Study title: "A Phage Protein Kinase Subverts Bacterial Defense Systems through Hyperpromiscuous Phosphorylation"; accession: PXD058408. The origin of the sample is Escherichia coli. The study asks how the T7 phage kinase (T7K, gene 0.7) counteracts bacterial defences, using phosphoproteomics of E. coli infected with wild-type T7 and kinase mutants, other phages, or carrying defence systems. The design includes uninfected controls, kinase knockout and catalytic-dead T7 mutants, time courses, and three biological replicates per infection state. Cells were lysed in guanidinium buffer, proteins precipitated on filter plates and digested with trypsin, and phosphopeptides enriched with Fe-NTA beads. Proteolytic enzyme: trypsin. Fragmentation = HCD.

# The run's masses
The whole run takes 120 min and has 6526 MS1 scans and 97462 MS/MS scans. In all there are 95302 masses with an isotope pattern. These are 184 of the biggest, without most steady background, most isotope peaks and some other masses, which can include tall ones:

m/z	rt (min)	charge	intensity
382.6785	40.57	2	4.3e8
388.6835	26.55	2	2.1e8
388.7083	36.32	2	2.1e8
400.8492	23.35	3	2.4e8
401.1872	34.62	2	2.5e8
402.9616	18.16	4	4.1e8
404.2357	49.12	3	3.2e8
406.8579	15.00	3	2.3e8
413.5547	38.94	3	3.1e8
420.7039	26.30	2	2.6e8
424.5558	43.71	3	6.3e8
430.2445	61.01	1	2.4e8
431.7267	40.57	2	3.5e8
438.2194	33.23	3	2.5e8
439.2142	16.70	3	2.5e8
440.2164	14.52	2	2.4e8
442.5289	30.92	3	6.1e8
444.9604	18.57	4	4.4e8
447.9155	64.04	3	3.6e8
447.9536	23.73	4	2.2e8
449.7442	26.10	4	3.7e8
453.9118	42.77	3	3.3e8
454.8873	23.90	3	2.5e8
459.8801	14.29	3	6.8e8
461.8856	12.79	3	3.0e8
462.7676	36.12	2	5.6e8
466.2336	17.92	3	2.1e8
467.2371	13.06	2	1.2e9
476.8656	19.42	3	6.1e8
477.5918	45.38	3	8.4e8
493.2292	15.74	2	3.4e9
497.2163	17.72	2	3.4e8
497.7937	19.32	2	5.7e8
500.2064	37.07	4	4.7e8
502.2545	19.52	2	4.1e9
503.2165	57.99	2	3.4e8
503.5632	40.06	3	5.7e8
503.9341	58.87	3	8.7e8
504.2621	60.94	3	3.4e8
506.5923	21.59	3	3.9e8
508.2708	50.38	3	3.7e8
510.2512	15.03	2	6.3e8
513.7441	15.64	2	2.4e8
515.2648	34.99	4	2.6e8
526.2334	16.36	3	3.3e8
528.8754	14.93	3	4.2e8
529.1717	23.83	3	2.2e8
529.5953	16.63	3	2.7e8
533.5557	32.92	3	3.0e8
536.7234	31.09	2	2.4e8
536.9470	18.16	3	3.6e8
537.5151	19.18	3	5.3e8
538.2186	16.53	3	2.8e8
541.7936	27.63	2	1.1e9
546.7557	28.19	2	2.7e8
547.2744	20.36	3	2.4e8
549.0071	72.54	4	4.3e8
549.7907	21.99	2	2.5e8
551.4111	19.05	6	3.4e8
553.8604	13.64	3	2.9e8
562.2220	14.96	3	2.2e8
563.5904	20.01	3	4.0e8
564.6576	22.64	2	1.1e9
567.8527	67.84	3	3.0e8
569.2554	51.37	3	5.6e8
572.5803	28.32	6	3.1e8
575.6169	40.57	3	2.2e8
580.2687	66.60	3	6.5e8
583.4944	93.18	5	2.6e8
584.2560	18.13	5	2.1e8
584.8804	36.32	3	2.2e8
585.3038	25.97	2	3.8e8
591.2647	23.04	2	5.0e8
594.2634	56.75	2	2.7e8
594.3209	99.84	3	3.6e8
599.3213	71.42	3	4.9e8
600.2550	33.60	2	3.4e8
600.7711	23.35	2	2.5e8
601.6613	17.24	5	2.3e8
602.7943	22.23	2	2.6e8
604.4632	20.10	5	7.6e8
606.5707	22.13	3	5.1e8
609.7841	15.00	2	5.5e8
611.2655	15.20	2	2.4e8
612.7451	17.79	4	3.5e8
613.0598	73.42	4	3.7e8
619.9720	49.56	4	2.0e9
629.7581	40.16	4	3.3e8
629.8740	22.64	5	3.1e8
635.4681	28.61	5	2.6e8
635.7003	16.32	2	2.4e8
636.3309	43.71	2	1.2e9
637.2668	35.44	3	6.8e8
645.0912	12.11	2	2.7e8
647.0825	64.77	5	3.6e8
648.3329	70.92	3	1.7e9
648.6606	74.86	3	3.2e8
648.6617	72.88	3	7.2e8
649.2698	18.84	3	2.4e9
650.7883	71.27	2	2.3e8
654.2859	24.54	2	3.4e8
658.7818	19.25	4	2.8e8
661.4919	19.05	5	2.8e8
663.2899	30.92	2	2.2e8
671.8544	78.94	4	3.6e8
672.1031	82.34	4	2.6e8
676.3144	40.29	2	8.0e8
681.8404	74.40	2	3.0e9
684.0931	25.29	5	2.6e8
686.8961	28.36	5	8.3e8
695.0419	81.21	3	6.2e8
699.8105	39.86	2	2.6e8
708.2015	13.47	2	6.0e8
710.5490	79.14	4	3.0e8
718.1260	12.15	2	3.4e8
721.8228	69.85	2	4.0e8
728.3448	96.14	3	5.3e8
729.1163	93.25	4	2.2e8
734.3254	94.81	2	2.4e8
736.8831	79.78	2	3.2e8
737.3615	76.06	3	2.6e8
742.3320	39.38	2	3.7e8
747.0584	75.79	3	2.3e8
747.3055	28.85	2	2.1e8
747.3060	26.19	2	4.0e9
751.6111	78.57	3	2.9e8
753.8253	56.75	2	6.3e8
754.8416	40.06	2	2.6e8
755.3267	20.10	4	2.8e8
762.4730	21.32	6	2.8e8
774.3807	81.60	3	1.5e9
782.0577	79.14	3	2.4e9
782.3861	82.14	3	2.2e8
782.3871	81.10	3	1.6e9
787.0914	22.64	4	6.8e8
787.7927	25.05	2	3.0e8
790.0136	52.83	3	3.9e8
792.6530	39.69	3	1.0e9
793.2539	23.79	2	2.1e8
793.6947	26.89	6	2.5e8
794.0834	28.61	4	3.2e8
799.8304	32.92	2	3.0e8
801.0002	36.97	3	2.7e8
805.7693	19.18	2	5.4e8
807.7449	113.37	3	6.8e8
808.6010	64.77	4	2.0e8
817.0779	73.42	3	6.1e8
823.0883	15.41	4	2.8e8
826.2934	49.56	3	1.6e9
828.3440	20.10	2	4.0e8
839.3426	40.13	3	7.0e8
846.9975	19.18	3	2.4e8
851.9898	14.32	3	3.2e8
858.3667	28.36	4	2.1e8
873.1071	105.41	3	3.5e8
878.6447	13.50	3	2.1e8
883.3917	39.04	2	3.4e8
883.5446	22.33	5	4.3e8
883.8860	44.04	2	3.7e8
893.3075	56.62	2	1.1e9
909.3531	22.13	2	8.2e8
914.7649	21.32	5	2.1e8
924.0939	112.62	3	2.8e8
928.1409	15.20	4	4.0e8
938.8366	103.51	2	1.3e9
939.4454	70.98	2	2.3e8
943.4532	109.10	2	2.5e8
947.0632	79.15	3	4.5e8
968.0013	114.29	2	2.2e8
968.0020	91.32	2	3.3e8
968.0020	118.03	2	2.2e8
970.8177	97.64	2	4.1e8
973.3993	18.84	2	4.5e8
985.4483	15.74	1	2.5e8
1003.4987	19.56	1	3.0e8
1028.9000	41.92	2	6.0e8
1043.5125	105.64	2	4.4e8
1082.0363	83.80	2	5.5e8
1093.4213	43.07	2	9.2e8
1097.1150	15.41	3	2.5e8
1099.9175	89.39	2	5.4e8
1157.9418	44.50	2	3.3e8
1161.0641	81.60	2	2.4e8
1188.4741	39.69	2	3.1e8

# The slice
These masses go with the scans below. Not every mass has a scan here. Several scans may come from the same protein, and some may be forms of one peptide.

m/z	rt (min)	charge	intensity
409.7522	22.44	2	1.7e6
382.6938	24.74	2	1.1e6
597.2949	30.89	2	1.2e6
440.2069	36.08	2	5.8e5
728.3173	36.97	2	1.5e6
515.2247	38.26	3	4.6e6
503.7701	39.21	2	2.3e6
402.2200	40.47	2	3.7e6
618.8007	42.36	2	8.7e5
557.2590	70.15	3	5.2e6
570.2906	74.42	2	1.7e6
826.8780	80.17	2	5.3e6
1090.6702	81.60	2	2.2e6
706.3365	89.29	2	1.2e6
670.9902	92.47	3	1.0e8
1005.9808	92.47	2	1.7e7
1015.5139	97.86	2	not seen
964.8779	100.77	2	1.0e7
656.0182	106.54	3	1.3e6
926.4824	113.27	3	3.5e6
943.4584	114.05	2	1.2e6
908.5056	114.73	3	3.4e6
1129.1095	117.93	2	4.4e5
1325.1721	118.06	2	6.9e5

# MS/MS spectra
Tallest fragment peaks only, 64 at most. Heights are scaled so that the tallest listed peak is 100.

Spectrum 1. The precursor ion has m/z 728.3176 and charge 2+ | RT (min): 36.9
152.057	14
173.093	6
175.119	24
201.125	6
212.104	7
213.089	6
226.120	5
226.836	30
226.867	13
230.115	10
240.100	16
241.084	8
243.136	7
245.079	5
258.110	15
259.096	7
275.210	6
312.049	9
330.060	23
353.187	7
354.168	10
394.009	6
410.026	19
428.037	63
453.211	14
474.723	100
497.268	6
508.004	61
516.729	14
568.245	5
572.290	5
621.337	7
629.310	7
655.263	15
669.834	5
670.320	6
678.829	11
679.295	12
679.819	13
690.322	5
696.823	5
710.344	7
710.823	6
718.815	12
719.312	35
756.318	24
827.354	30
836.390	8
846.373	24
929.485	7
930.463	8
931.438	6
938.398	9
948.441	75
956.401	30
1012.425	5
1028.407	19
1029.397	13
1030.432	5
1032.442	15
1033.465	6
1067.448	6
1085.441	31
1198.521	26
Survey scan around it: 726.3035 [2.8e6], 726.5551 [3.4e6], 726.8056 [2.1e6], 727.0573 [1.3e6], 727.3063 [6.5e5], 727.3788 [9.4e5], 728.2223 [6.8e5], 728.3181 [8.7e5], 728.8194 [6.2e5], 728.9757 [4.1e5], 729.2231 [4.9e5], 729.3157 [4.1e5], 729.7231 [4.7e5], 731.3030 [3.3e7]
ID: Q(+0.98)QIEEATSDYDR 55%; else QQ(+0.98)IEEATSDYDR 45%
The doubt is over which residue is modified.
Protein: Chaperonin GroEL (groEL, P0A6F7)
Fragment assignments (best match):
175.119 y1
230.115 a2
240.100 b2-H2O
241.084 b2-NH3
258.110 b2
353.187 b3-H2O
354.168 b3-NH3
453.211 y3
568.245 y4
655.263 y5
719.312 p-H2O 2+
756.318 y6
827.354 y7
938.398 y8-H2O
956.401 y8
1085.441 y9
1198.521 y10

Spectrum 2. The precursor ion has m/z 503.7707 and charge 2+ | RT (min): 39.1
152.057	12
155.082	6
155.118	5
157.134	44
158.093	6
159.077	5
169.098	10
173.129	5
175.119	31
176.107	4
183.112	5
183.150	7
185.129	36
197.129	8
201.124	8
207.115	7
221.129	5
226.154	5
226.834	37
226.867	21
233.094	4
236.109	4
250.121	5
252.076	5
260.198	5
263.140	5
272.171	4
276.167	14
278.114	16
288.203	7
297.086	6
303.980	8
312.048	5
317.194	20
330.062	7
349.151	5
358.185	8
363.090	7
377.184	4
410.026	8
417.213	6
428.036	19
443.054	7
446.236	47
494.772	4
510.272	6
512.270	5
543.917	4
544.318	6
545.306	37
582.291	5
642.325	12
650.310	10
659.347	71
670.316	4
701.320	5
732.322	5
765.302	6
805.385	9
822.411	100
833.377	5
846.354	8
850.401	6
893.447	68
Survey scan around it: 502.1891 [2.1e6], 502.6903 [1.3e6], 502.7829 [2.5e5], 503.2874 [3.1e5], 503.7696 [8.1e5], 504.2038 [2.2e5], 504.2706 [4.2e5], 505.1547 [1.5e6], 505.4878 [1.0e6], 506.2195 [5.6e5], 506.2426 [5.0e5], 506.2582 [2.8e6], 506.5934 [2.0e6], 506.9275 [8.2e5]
ID: IAYNVEAAR 99%
Protein: DNA-directed RNA polymerase subunit alpha (rpoA, P0A7Z6)
Fragment assignments:
157.134 a2
158.093 y1-NH3
175.119 y1
185.129 b2
250.121 YN-CO internal
278.114 YN internal
317.194 y3
349.151 AYN internal
377.184 YNV internal
446.236 y4
545.306 y5
642.325 y6-NH3
659.347 y6
805.385 y7-NH3
822.411 y7
893.447 y8

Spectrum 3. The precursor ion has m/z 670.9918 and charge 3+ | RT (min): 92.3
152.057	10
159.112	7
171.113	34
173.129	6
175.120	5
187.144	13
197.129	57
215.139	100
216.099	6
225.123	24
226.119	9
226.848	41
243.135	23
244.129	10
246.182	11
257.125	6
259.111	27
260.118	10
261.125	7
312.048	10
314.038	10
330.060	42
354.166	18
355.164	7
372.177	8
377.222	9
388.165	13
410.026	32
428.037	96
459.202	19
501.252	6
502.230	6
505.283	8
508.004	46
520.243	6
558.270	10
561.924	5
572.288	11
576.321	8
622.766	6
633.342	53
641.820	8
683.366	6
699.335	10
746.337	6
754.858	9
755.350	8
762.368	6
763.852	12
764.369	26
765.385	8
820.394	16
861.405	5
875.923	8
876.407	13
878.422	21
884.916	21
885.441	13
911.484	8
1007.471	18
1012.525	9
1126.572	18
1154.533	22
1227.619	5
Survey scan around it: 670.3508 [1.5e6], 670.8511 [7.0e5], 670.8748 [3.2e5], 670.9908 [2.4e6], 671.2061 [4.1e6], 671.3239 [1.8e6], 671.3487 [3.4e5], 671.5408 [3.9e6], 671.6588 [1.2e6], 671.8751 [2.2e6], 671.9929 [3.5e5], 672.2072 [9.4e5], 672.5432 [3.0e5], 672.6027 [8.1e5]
ID: EIELEDKFENMGAQMVK 99%
Protein: Chaperonin GroEL (groEL, P0A6F7)
Fragment assignments:
215.139 a2
225.123 b2-H2O
243.135 b2
244.129 DK internal
246.182 y2
257.125 GAQ internal
354.166 b3-H2O
372.177 b3
377.222 y3
388.165 MGAQ internal
505.283 y4
520.243 EDKF internal
558.270 b9-H2O 2+
576.321 y5
633.342 y6
641.820 y11 2+
699.335 y12 2+
754.858 y13-H2O 2+
755.350 y13-NH3 2+
763.852 y13 2+
764.369 y7
820.394 y14 2+
861.405 y8-NH3
875.923 y15-H2O 2+
876.407 y15-NH3 2+
878.422 y8
884.916 y15 2+
1007.471 y9
1154.533 y10

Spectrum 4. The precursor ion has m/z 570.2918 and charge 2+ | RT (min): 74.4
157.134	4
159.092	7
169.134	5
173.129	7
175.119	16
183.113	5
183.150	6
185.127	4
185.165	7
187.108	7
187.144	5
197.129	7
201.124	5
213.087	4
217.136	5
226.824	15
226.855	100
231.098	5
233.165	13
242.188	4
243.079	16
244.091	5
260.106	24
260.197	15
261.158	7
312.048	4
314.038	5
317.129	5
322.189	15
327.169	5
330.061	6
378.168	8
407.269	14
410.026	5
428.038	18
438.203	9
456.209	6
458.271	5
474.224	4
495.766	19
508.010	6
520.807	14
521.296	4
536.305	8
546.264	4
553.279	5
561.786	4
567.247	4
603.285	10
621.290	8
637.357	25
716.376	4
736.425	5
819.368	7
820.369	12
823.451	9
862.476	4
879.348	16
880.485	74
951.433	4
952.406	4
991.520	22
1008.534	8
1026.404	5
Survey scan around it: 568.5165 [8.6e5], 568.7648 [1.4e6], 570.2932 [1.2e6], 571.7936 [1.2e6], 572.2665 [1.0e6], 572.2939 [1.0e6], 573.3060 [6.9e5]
ID: MQGSVTEFLK 99%
Protein: DNA-directed RNA polymerase subunit alpha (rpoA, P0A7Z6)
Fragment assignments:
242.188 y2-H2O
243.079 b2-NH3
260.106 b2
260.197 y2
317.129 b3
378.168 TEF internal
407.269 y3
495.766 y9-H2O 2+
536.305 y4
561.786 p-NH3 2+
637.357 y5
736.425 y6
823.451 y7
862.476 y8-H2O
880.485 y8
991.520 y9-NH3
1008.534 y9

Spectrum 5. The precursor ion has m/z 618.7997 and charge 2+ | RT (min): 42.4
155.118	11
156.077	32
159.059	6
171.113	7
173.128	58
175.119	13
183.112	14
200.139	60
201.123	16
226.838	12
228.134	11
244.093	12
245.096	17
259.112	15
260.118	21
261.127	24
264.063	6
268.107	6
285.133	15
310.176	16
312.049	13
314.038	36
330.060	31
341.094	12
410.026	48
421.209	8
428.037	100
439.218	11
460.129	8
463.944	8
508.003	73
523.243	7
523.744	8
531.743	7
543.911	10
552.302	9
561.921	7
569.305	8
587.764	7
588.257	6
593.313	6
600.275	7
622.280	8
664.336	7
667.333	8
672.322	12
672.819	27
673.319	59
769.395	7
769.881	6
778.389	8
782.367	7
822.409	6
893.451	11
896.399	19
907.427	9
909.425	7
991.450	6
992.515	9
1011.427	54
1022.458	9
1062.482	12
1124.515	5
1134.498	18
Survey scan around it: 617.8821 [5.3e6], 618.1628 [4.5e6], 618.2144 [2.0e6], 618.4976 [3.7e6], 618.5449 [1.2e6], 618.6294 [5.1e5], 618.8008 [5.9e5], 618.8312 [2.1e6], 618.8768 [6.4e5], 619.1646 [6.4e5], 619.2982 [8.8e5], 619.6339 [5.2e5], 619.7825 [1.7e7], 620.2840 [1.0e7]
ID: LTDENASISMR 85%
Protein: DNA-directed RNA polymerase subunit alpha (rpoA, P0A7Z6)
Fragment assignments:
175.119 y1
593.313 y5
664.336 y6
778.389 y7
907.427 y8
1022.458 y9
1062.482 b10

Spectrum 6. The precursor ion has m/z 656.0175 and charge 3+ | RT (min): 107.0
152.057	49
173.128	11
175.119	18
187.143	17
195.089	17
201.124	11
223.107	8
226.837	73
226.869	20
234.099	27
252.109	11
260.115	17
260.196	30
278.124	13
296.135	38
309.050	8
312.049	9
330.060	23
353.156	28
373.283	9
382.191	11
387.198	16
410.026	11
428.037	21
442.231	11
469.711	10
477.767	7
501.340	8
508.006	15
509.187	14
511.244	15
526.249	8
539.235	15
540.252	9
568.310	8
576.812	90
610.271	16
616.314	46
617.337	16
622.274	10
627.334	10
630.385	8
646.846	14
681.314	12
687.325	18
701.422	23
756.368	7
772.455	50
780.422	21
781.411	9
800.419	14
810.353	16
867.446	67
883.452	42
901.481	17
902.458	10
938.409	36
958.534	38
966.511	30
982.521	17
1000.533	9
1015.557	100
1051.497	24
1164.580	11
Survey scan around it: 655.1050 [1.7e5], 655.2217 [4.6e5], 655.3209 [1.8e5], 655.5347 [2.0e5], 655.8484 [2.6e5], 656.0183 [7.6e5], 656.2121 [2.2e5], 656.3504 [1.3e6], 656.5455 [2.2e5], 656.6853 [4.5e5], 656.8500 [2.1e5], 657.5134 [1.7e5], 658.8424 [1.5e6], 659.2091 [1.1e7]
ID: MIHTGFLTVVSYEEIVK 90%
Fragment assignments:
382.191 b3
442.231 b8-H2O 2+
540.252 b5
687.325 b6
780.422 y6
800.419 b7
867.446 y7
883.452 b8-H2O
901.481 b16-H2O 2+
966.511 y8
982.521 b9-H2O
1000.533 b9

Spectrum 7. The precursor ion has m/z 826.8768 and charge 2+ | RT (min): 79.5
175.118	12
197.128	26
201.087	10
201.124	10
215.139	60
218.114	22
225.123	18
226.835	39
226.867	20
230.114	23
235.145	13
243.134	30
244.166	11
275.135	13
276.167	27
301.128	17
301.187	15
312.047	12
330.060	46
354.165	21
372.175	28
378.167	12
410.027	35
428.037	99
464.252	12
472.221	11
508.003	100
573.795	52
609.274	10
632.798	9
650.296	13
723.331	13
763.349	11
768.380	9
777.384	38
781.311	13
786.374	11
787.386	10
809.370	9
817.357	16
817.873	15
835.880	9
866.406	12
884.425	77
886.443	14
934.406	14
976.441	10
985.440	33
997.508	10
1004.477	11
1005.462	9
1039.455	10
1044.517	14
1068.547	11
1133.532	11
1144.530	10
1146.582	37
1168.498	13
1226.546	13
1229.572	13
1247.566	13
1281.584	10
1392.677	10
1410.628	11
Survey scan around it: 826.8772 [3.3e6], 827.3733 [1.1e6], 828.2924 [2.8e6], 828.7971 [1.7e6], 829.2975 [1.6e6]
Compared with scan 3, this peptide measures about 358.21 Da lighter. Recurring here: scan 3's b2 and b3. Shifted by that mass: that scan's y6 to 275.135 (y3 here).
ID: EIELEDKFENMGAQ 99%
Protein: Chaperonin GroEL (groEL, P0A6F7)
Fragment assignments:
201.087 y2-NH3
215.139 a2
218.114 y2
225.123 b2-H2O
243.134 b2
275.135 y3
354.165 b3-H2O
372.175 b3
817.873 p-H2O 2+
1004.477 b8
1039.455 y9
1133.532 b9
1168.498 y10
1229.572 b10-H2O
1247.566 b10
1281.584 y11
1410.628 y12

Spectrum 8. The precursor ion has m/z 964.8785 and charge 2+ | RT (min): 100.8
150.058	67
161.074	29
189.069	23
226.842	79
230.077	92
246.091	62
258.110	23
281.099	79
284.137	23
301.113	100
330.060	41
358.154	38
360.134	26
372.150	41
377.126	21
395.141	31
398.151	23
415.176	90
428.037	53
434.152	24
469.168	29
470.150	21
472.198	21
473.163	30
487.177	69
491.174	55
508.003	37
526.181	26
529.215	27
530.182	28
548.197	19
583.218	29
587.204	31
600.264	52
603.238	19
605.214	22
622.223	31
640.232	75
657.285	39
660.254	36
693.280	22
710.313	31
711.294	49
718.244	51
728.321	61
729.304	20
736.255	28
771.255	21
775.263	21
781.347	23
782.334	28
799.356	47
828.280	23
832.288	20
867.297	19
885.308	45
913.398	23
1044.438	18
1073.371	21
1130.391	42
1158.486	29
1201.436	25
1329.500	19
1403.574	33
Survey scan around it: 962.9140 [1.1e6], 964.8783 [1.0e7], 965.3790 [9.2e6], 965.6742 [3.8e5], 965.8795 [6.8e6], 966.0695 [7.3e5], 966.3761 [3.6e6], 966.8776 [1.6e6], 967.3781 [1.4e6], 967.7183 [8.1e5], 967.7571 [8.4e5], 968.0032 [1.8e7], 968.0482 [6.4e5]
ID: NDAADLGAAGGMGGMGGMGGMM 99%
Protein: Chaperonin GroEL (groEL, P0A6F7)
Fragment assignments:
150.058 y1
161.074 GM-CO internal
189.069 GM internal
230.077 b2
246.091 GGM internal
258.110 DAA internal
281.099 y2
301.113 b3
372.150 b4
395.141 y4
469.168 b5-H2O
470.150 b5-NH3
487.177 b5
526.181 y5
600.264 b6
640.232 y7
657.285 b7
710.313 b8-H2O
711.294 b8-NH3
728.321 b8
771.255 y8
781.347 b9-H2O
782.334 b9-NH3
799.356 b9
828.280 y9
885.308 y10
913.398 b11
1044.438 b12
1073.371 y12
1130.391 y13
1158.486 b14
1201.436 y14
1329.500 y16
1403.574 b17

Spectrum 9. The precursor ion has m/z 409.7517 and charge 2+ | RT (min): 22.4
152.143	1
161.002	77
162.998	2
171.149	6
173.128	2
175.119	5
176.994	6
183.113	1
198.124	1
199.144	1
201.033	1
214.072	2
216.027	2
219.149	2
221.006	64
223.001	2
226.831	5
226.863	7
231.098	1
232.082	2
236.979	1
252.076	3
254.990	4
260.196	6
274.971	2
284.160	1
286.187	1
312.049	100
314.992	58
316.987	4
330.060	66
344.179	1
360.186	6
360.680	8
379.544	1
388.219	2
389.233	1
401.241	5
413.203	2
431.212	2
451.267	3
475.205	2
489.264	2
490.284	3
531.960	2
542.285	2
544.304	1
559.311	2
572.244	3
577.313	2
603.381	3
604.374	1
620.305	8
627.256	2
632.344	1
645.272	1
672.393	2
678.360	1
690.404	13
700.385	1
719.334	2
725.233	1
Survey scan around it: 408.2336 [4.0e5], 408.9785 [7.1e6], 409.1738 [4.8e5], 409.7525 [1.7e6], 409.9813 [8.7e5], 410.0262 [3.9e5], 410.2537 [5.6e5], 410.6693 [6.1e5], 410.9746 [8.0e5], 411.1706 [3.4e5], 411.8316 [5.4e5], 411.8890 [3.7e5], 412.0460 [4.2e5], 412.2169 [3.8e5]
ID: KSLTEIK 90%
Protein: DNA-directed RNA polymerase subunit alpha (rpoA, P0A7Z6)
Fragment assignments:
198.124 b2-H2O
260.196 y2
389.233 y3
401.241 p-NH3 2+
490.284 y4
542.285 b5-NH3
559.311 b5
603.381 y5
672.393 b6
690.404 y6

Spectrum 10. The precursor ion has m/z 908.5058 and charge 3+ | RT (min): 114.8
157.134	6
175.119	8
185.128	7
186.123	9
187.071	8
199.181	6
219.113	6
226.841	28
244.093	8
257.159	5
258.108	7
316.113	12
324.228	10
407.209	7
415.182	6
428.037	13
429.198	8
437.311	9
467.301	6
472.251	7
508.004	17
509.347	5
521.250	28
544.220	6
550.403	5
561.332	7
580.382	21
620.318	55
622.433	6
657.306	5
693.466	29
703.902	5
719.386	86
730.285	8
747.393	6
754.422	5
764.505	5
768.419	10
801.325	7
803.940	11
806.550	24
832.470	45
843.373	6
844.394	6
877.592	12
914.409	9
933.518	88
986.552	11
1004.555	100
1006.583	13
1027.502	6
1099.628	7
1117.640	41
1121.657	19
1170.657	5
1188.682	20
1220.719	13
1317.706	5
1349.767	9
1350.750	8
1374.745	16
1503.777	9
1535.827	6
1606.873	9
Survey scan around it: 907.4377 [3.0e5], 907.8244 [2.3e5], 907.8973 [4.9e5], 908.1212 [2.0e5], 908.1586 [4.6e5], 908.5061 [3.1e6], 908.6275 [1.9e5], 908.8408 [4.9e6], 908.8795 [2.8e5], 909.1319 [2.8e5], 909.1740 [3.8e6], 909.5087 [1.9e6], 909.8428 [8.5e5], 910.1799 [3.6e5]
ID: AGKPLLIIAEDVEGEALATLVVNTMR 99%
Protein: Chaperonin GroEL (groEL, P0A6F7)
Fragment assignments:
157.134 IA-CO internal
175.119 y1
185.128 IA internal
186.123 GK internal
187.071 EG internal
257.159 b3
258.108 GEA internal
316.113 AED internal
324.228 PLL internal
407.209 y3
415.182 AEDV internal
429.198 IAED internal
437.311 PLLI internal
467.301 b5
521.250 y4
561.332 b11 2+
580.382 b6
620.318 y5
693.466 b7
703.902 b14 2+
719.386 y6
768.419 b15 2+
803.940 b16 2+
806.550 b8
832.470 y7
877.592 b9
933.518 y8
986.552 y9-H2O
1004.555 y9
1099.628 y10-H2O
1117.640 y10
1121.657 b11
1170.657 y11-H2O
1188.682 y11
1220.719 b12
1349.767 b13
1374.745 y13
1503.777 y14
1535.827 b15
1606.873 b16

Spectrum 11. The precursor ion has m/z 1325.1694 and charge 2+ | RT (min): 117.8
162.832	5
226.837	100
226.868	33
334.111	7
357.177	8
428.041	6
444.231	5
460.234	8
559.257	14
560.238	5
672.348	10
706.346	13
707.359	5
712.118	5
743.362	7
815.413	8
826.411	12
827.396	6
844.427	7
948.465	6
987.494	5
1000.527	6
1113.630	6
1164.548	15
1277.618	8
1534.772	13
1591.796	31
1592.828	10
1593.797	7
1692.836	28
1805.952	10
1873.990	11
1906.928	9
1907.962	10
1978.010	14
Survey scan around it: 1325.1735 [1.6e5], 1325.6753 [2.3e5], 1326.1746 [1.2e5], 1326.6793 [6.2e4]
ID: AMLQDIATLTGGTVISEEIGMELEK 99%
Protein: Chaperonin GroEL (groEL, P0A6F7)
Fragment assignments:
357.177 LQD internal
444.231 b4
559.257 b5
672.348 b6
706.346 y6
826.411 b8-H2O
827.396 b8-NH3
844.427 b8
948.465 y8
1164.548 y10
1277.618 y11
1534.772 y14
1591.796 y15
1692.836 y16
1805.952 y17
1978.010 y19

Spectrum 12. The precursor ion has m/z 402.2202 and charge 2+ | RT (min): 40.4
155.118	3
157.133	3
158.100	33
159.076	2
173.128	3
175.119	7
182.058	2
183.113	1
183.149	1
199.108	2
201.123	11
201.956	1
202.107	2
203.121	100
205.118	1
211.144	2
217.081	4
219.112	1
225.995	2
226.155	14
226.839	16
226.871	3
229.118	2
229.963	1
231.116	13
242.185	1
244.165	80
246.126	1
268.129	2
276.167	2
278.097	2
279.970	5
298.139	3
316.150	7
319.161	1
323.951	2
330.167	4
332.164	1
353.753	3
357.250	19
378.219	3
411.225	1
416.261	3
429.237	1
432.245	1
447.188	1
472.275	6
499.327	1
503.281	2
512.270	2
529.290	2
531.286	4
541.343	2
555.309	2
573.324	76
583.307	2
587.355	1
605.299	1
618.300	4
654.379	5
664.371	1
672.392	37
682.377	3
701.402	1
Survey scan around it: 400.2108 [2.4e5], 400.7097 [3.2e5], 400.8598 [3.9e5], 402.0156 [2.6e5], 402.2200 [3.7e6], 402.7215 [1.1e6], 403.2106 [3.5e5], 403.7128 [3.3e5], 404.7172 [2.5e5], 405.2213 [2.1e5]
ID: MVTDLPK 98%
Protein: Chaperonin GroEL (groEL, P0A6F7)
Fragment assignments:
173.128 VT-CO internal
183.113 VT-H2O internal
183.149 LP-CO internal
201.123 VT internal
203.121 a2
211.144 LP internal
217.081 TD internal
226.155 y2-H2O
229.118 DL internal
231.116 b2
244.165 y2
298.139 VTD-H2O internal
316.150 VTD internal
330.167 TDL internal
332.164 b3
357.250 y3
429.237 VTDL internal
447.188 b4
472.275 y4
555.309 y5-H2O
573.324 y5
654.379 y6-H2O
672.392 y6

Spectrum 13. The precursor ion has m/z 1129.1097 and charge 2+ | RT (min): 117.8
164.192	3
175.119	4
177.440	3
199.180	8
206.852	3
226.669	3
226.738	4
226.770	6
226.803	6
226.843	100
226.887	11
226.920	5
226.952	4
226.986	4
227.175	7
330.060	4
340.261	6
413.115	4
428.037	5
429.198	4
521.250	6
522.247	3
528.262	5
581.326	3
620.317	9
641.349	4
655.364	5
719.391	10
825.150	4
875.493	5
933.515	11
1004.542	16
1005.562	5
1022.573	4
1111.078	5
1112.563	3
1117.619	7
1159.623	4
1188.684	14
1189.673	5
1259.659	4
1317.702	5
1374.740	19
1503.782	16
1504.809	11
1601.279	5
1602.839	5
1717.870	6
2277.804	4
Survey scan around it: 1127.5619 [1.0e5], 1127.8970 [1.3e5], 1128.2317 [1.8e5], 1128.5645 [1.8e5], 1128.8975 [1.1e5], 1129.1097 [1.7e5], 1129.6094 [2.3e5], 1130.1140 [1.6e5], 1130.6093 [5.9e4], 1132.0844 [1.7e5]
Compared with scan 10, this peptide measures about 466.29 Da lighter. Shared peaks include scan 10's y5, y6, y8, y9, y10, y11, y13 and y14. Moved by the same mass: that scan's b7 to 227.175 (b2 here), b8 to 340.261 (b3 here), b11 to 655.364 (b6 here).
ID: LIIAEDVEGEALATLVVNTMR 99%
Protein: Chaperonin GroEL (groEL, P0A6F7)
Fragment assignments:
175.119 y1
199.180 a2
227.175 b2
340.261 b3
429.198 IAED internal
521.250 y4
620.317 y5
655.364 b6
719.391 y6
933.515 y8
1004.542 y9
1117.619 y10
1188.684 y11
1317.702 y12
1374.740 y13
1503.782 y14
1602.839 y15
1717.870 y16

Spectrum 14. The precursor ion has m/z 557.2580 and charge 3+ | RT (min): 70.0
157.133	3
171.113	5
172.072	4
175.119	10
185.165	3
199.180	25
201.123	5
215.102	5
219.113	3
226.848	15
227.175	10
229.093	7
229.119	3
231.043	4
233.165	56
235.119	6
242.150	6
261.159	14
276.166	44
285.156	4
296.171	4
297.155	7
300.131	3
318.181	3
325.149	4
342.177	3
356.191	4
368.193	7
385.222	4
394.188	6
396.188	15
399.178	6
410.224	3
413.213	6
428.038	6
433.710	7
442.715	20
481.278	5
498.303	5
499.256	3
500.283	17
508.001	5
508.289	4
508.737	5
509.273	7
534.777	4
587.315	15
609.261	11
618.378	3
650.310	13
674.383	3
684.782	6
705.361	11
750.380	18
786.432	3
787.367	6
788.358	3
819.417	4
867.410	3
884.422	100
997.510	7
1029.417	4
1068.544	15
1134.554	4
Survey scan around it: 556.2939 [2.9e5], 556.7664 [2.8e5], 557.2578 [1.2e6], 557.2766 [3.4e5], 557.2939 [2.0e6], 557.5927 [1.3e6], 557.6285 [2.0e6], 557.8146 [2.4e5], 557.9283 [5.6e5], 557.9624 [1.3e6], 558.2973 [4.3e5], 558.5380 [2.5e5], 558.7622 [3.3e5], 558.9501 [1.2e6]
ID: LLVDAC(+305.07)YSPVER 40%
Protein: DNA-directed RNA polymerase subunit alpha (rpoA, P0A7Z6), if the peptide is right
Fragment assignments:
175.119 y1
199.180 a2
227.175 b2
285.156 y5-H2O 2+
385.222 y3-H2O
500.283 y4
587.315 y5
750.380 y6

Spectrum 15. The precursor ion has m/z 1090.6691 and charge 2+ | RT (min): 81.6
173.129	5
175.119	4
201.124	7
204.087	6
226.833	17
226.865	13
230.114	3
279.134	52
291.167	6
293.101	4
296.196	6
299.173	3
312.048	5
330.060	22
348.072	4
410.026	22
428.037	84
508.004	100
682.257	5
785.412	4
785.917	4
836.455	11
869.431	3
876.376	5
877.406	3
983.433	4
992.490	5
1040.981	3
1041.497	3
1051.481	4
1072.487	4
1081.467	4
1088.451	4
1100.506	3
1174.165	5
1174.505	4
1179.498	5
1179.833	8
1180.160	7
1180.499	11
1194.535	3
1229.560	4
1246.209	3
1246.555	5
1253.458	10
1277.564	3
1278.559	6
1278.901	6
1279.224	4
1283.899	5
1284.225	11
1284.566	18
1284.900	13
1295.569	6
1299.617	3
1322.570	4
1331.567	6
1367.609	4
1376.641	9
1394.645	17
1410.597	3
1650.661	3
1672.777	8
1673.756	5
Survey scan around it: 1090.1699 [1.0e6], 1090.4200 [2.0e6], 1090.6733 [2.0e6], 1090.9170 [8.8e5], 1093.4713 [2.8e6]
ID: no peptide assigned

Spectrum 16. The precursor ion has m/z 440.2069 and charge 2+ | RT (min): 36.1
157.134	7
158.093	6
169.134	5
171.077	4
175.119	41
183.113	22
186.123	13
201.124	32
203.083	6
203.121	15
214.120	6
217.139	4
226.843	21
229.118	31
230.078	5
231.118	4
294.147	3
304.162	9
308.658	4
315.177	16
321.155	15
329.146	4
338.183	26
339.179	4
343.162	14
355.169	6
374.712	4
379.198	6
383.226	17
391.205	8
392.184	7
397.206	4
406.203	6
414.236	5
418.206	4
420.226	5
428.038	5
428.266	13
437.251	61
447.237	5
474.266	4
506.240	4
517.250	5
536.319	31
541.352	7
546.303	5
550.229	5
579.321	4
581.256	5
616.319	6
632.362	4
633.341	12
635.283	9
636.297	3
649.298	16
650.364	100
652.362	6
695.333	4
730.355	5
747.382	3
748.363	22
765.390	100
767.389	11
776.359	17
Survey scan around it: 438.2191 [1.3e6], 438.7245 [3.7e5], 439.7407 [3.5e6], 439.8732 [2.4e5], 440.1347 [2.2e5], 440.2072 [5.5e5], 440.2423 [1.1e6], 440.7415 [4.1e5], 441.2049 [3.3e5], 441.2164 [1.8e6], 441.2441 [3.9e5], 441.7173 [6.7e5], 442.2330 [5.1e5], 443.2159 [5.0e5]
ID: MVVMDER 75%
Protein: NAD(P)H-flavin reductase (fre, P0AEN3), if the peptide is right
Fragment assignments:
158.093 y1-NH3
175.119 y1
203.121 a2
231.118 b2
304.162 y2
550.229 y4
649.298 y5
730.355 y6-H2O
748.363 y6

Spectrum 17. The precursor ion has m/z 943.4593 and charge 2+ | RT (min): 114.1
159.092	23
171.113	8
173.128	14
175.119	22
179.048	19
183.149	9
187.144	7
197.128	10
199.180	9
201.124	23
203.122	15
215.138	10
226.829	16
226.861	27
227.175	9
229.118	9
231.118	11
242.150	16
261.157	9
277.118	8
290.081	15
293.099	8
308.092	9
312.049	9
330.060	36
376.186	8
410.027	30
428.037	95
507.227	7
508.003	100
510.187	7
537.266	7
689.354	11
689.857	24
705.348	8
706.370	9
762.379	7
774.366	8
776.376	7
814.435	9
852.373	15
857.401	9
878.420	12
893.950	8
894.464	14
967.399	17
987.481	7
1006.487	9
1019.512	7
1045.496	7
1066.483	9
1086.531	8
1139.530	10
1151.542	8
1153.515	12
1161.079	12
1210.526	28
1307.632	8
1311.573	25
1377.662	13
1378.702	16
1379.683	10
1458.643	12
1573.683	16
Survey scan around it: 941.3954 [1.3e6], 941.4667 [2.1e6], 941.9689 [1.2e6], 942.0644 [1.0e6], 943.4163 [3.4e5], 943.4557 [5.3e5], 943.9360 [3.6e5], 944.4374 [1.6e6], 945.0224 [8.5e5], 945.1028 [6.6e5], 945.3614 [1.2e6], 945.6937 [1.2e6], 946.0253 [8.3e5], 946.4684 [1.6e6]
ID: SALQYAASVAGLMITTEC(+57.02) 85%
Protein: Chaperonin GroEL (groEL, P0A6F7)
Fragment assignments:
179.048 y1
290.081 y2-H2O
308.092 y2
510.187 y4
705.348 b7
774.366 b8-H2O
1019.512 b11

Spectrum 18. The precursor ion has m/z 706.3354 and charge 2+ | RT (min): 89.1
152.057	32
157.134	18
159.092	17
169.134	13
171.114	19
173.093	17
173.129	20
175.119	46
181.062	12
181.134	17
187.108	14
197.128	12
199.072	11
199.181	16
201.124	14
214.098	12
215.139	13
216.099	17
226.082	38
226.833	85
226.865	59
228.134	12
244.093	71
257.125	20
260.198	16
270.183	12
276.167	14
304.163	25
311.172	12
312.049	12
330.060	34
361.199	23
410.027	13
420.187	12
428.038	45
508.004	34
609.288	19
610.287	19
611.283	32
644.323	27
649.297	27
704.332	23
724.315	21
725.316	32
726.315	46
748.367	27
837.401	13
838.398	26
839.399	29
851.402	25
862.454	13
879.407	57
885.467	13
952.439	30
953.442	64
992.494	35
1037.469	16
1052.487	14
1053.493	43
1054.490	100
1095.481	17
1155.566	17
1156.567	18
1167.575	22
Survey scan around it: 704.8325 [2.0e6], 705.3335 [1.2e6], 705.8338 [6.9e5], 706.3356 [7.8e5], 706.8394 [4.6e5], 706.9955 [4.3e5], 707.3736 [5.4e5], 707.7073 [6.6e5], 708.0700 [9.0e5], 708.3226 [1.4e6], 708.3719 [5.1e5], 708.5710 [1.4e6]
ID: AGQYLMVVMDER 90%
Protein: NAD(P)H-flavin reductase (fre, P0AEN3)
Fragment assignments:
175.119 y1
257.125 b3
304.163 y2
420.187 b4
649.297 y5
748.367 y6
862.454 b8
879.407 y7
992.494 y8
1155.566 y9
1156.567 y9 isotope

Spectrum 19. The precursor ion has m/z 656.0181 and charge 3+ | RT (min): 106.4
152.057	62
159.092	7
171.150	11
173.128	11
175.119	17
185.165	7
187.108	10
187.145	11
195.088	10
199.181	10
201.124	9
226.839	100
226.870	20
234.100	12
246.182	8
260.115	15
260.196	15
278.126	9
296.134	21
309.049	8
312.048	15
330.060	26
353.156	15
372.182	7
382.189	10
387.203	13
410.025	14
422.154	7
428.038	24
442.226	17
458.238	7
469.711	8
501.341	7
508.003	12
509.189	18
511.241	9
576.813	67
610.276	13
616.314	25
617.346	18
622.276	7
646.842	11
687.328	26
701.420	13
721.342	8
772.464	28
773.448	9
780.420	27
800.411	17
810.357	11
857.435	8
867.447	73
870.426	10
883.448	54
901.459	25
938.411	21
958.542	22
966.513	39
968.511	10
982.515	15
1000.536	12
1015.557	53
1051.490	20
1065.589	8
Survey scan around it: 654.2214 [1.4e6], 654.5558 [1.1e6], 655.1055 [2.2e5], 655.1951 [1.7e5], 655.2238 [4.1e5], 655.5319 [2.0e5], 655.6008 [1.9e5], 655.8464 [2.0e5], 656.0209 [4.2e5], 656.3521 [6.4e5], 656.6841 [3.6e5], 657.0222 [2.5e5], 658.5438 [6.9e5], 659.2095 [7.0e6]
The same precursor as scan 6. Recurring here: scan 6's b3, b6, b7, b9, y6, y7 and y8.
ID: MIHTGFLTVVSYEEIVK 99%
Fragment assignments:
246.182 y2
278.126 HTG-H2O internal
296.134 HTG internal
382.189 b3
422.154 YEE internal
442.226 b8-H2O 2+
509.189 SYEE internal
617.346 y5
687.328 b6
780.420 y6
800.411 b7
867.447 y7
883.448 b8-H2O
901.459 b8
966.513 y8
982.515 b9-H2O
1000.536 b9
1065.589 y9

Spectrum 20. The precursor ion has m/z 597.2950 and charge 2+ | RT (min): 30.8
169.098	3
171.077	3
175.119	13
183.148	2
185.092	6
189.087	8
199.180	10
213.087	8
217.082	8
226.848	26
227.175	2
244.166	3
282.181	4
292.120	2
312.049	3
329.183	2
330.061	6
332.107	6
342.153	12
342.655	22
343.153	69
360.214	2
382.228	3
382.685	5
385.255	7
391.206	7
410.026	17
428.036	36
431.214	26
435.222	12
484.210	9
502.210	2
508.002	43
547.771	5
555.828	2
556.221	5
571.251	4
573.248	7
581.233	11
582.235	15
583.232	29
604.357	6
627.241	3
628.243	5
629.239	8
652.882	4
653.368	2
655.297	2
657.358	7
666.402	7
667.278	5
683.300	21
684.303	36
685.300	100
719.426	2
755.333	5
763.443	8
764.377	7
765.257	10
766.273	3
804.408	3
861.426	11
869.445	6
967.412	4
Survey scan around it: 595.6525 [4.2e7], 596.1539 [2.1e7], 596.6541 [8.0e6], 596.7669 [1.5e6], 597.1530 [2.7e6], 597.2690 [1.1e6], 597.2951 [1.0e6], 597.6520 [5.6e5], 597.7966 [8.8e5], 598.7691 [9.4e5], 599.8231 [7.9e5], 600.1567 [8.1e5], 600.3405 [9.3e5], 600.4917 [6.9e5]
ID: no peptide assigned

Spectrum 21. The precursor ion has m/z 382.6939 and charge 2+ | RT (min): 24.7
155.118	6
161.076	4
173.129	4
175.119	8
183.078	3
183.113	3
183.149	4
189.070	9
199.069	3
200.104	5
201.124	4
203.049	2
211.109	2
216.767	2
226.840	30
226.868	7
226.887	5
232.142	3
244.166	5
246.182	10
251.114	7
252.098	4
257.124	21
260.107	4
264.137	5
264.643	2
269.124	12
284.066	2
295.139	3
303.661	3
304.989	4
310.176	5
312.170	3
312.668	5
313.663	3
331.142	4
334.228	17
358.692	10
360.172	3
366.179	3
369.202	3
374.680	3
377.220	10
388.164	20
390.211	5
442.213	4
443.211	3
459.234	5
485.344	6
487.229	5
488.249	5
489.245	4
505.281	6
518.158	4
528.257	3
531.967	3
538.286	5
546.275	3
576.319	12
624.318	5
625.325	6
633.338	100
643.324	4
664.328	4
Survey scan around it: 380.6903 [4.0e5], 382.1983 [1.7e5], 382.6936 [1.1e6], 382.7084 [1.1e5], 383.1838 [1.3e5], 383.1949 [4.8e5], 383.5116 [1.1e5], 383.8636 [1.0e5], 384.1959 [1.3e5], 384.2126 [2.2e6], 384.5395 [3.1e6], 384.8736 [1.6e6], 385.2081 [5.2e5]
Against scan 3, this peptide measures about 1246.58 Da lighter. Shared peaks include that scan's y2, y3, y4, y5 and y6.
ID: MGAQMVK 95%
Protein: Chaperonin GroEL (groEL, P0A6F7)
Fragment assignments:
161.076 a2
189.070 b2
246.182 y2
257.124 GAQ internal
260.107 b3
331.142 AQM internal
360.172 a4
377.220 y3
388.164 b4
488.249 y4-NH3
505.281 y4
576.319 y5
633.338 y6

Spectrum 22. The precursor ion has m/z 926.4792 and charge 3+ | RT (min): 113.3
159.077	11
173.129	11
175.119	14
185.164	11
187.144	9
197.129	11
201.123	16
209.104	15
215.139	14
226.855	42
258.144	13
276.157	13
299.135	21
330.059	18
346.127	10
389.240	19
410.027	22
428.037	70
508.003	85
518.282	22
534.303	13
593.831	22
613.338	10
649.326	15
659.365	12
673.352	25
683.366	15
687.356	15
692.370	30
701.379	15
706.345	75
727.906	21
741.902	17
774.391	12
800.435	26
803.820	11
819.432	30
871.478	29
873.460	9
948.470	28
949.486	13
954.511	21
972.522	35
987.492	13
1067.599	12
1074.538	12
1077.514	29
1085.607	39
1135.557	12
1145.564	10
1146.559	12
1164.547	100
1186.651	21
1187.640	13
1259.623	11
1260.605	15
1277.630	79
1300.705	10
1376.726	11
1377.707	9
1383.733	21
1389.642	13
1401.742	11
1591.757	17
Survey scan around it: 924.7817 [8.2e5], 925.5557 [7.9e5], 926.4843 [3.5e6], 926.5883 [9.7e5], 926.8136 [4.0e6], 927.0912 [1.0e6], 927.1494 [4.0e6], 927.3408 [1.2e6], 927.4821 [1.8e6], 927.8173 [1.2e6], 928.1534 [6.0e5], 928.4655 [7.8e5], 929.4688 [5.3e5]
Against scan 11, this peptide measures about 128.09 Da heavier. Shared peaks include that scan's y6, y8, y10 and y11. Moved by the same mass: scan 11's b5 to 687.356 (b6 here), b6 to 800.435 (b7 here), b8 to 972.522 (b9 here).
ID: KAMLQDIATLTGGTVISEEIGMELEK 99%
Protein: Chaperonin GroEL (groEL, P0A6F7)
Fragment assignments:
159.077 TG internal
173.129 TV-CO internal
187.144 TL-CO internal
197.129 TL-H2O internal
201.123 TV internal
215.139 TL internal
258.144 y2-H2O
276.157 y2
346.127 SEE internal
389.240 y3
518.282 y4
534.303 b10-H2O 2+
593.831 b11 2+
613.338 b12-H2O 2+
649.326 y5
687.356 b6
692.370 b14-H2O 2+
701.379 b14 2+
706.345 y6
741.902 b15-H2O 2+
800.435 b7
819.432 y7
871.478 b8
948.470 y8
954.511 b9-H2O
972.522 b9
1067.599 b10-H2O
1077.514 y9
1085.607 b10
1164.547 y10
1186.651 b11
1259.623 y11-H2O
1260.605 y11-NH3
1277.630 y11
1300.705 b13
1383.733 b14-H2O
1401.742 b14

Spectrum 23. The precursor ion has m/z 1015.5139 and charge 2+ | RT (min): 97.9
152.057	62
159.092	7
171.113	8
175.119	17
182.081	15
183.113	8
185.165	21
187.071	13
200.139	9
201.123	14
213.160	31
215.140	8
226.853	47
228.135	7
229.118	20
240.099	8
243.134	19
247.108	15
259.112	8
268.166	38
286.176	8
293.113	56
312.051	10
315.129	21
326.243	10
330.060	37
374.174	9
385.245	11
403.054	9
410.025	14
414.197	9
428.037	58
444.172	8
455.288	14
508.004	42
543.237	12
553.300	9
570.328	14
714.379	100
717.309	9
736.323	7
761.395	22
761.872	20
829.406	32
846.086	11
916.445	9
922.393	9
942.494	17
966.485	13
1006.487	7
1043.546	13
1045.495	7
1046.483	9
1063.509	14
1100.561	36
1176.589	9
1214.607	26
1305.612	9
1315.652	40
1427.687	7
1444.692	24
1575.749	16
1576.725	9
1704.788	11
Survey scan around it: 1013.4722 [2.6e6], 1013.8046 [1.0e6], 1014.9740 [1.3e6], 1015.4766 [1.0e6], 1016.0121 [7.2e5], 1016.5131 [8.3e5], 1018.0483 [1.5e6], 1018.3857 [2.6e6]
ID: LVIEMETNGTIDPEEAIR 99%
Protein: DNA-directed RNA polymerase subunit alpha (rpoA, P0A7Z6)
Fragment assignments:
175.119 y1
185.165 a2
213.160 b2
326.243 b3
374.174 IEM internal
455.288 b4
714.379 y6
829.406 y7
942.494 y8
1043.546 y9
1100.561 y10
1214.607 y11
1315.652 y12
1444.692 y13
1575.749 y14
1704.788 y15

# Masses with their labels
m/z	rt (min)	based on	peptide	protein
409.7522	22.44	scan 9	KSLTEIK	rpoA
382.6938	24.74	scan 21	MGAQMVK	groEL
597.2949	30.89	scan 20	not assigned	-
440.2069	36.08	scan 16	MVVMDER (uncertain)	fre, if the peptide is right
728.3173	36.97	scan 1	Q(+0.98)QIEEATSDYDR (site uncertain)	groEL
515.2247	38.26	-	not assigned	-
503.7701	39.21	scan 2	IAYNVEAAR	rpoA
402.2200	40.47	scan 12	MVTDLPK	groEL
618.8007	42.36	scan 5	LTDENASISMR	rpoA
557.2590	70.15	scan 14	LLVDAC(+305.07)YSPVER (only a guess)	rpoA, if the peptide is right
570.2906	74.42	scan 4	MQGSVTEFLK	rpoA
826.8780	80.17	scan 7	EIELEDKFENMGAQ	groEL
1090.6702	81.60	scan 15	not assigned	-
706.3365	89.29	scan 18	AGQYLMVVMDER	fre
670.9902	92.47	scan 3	EIELEDKFENMGAQMVK	groEL
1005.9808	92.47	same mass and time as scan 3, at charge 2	EIELEDKFENMGAQMVK	groEL
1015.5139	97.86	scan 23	LVIEMETNGTIDPEEAIR	rpoA
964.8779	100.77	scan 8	NDAADLGAAGGMGGMGGMGGMM	groEL
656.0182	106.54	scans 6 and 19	MIHTGFLTVVSYEEIVK	-
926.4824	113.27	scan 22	KAMLQDIATLTGGTVISEEIGMELEK	groEL
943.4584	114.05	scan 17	SALQYAASVAGLMITTEC(+57.02)	groEL
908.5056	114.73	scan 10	AGKPLLIIAEDVEGEALATLVVNTMR	groEL
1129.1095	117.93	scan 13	LIIAEDVEGEALATLVVNTMR	groEL
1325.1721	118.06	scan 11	AMLQDIATLTGGTVISEEIGMELEK	groEL

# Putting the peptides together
- Scans 1, 3, 7, 8, 10, 11, 12, 13, 17, 21 and 22: 11 peptides of Chaperonin GroEL (groEL, P0A6F7). These scans cover residues 59-75, 243-268, 286-311, 351-362 and 502-548 of its 548 residues.
- Scans 2, 4, 5, 9 and 23: 5 peptides of DNA-directed RNA polymerase subunit alpha (rpoA, P0A7Z6). These scans cover residues 1-10, 133-143, 183-191, 201-218 and 298-304 of its 329 residues. Scan 14 may belong here too.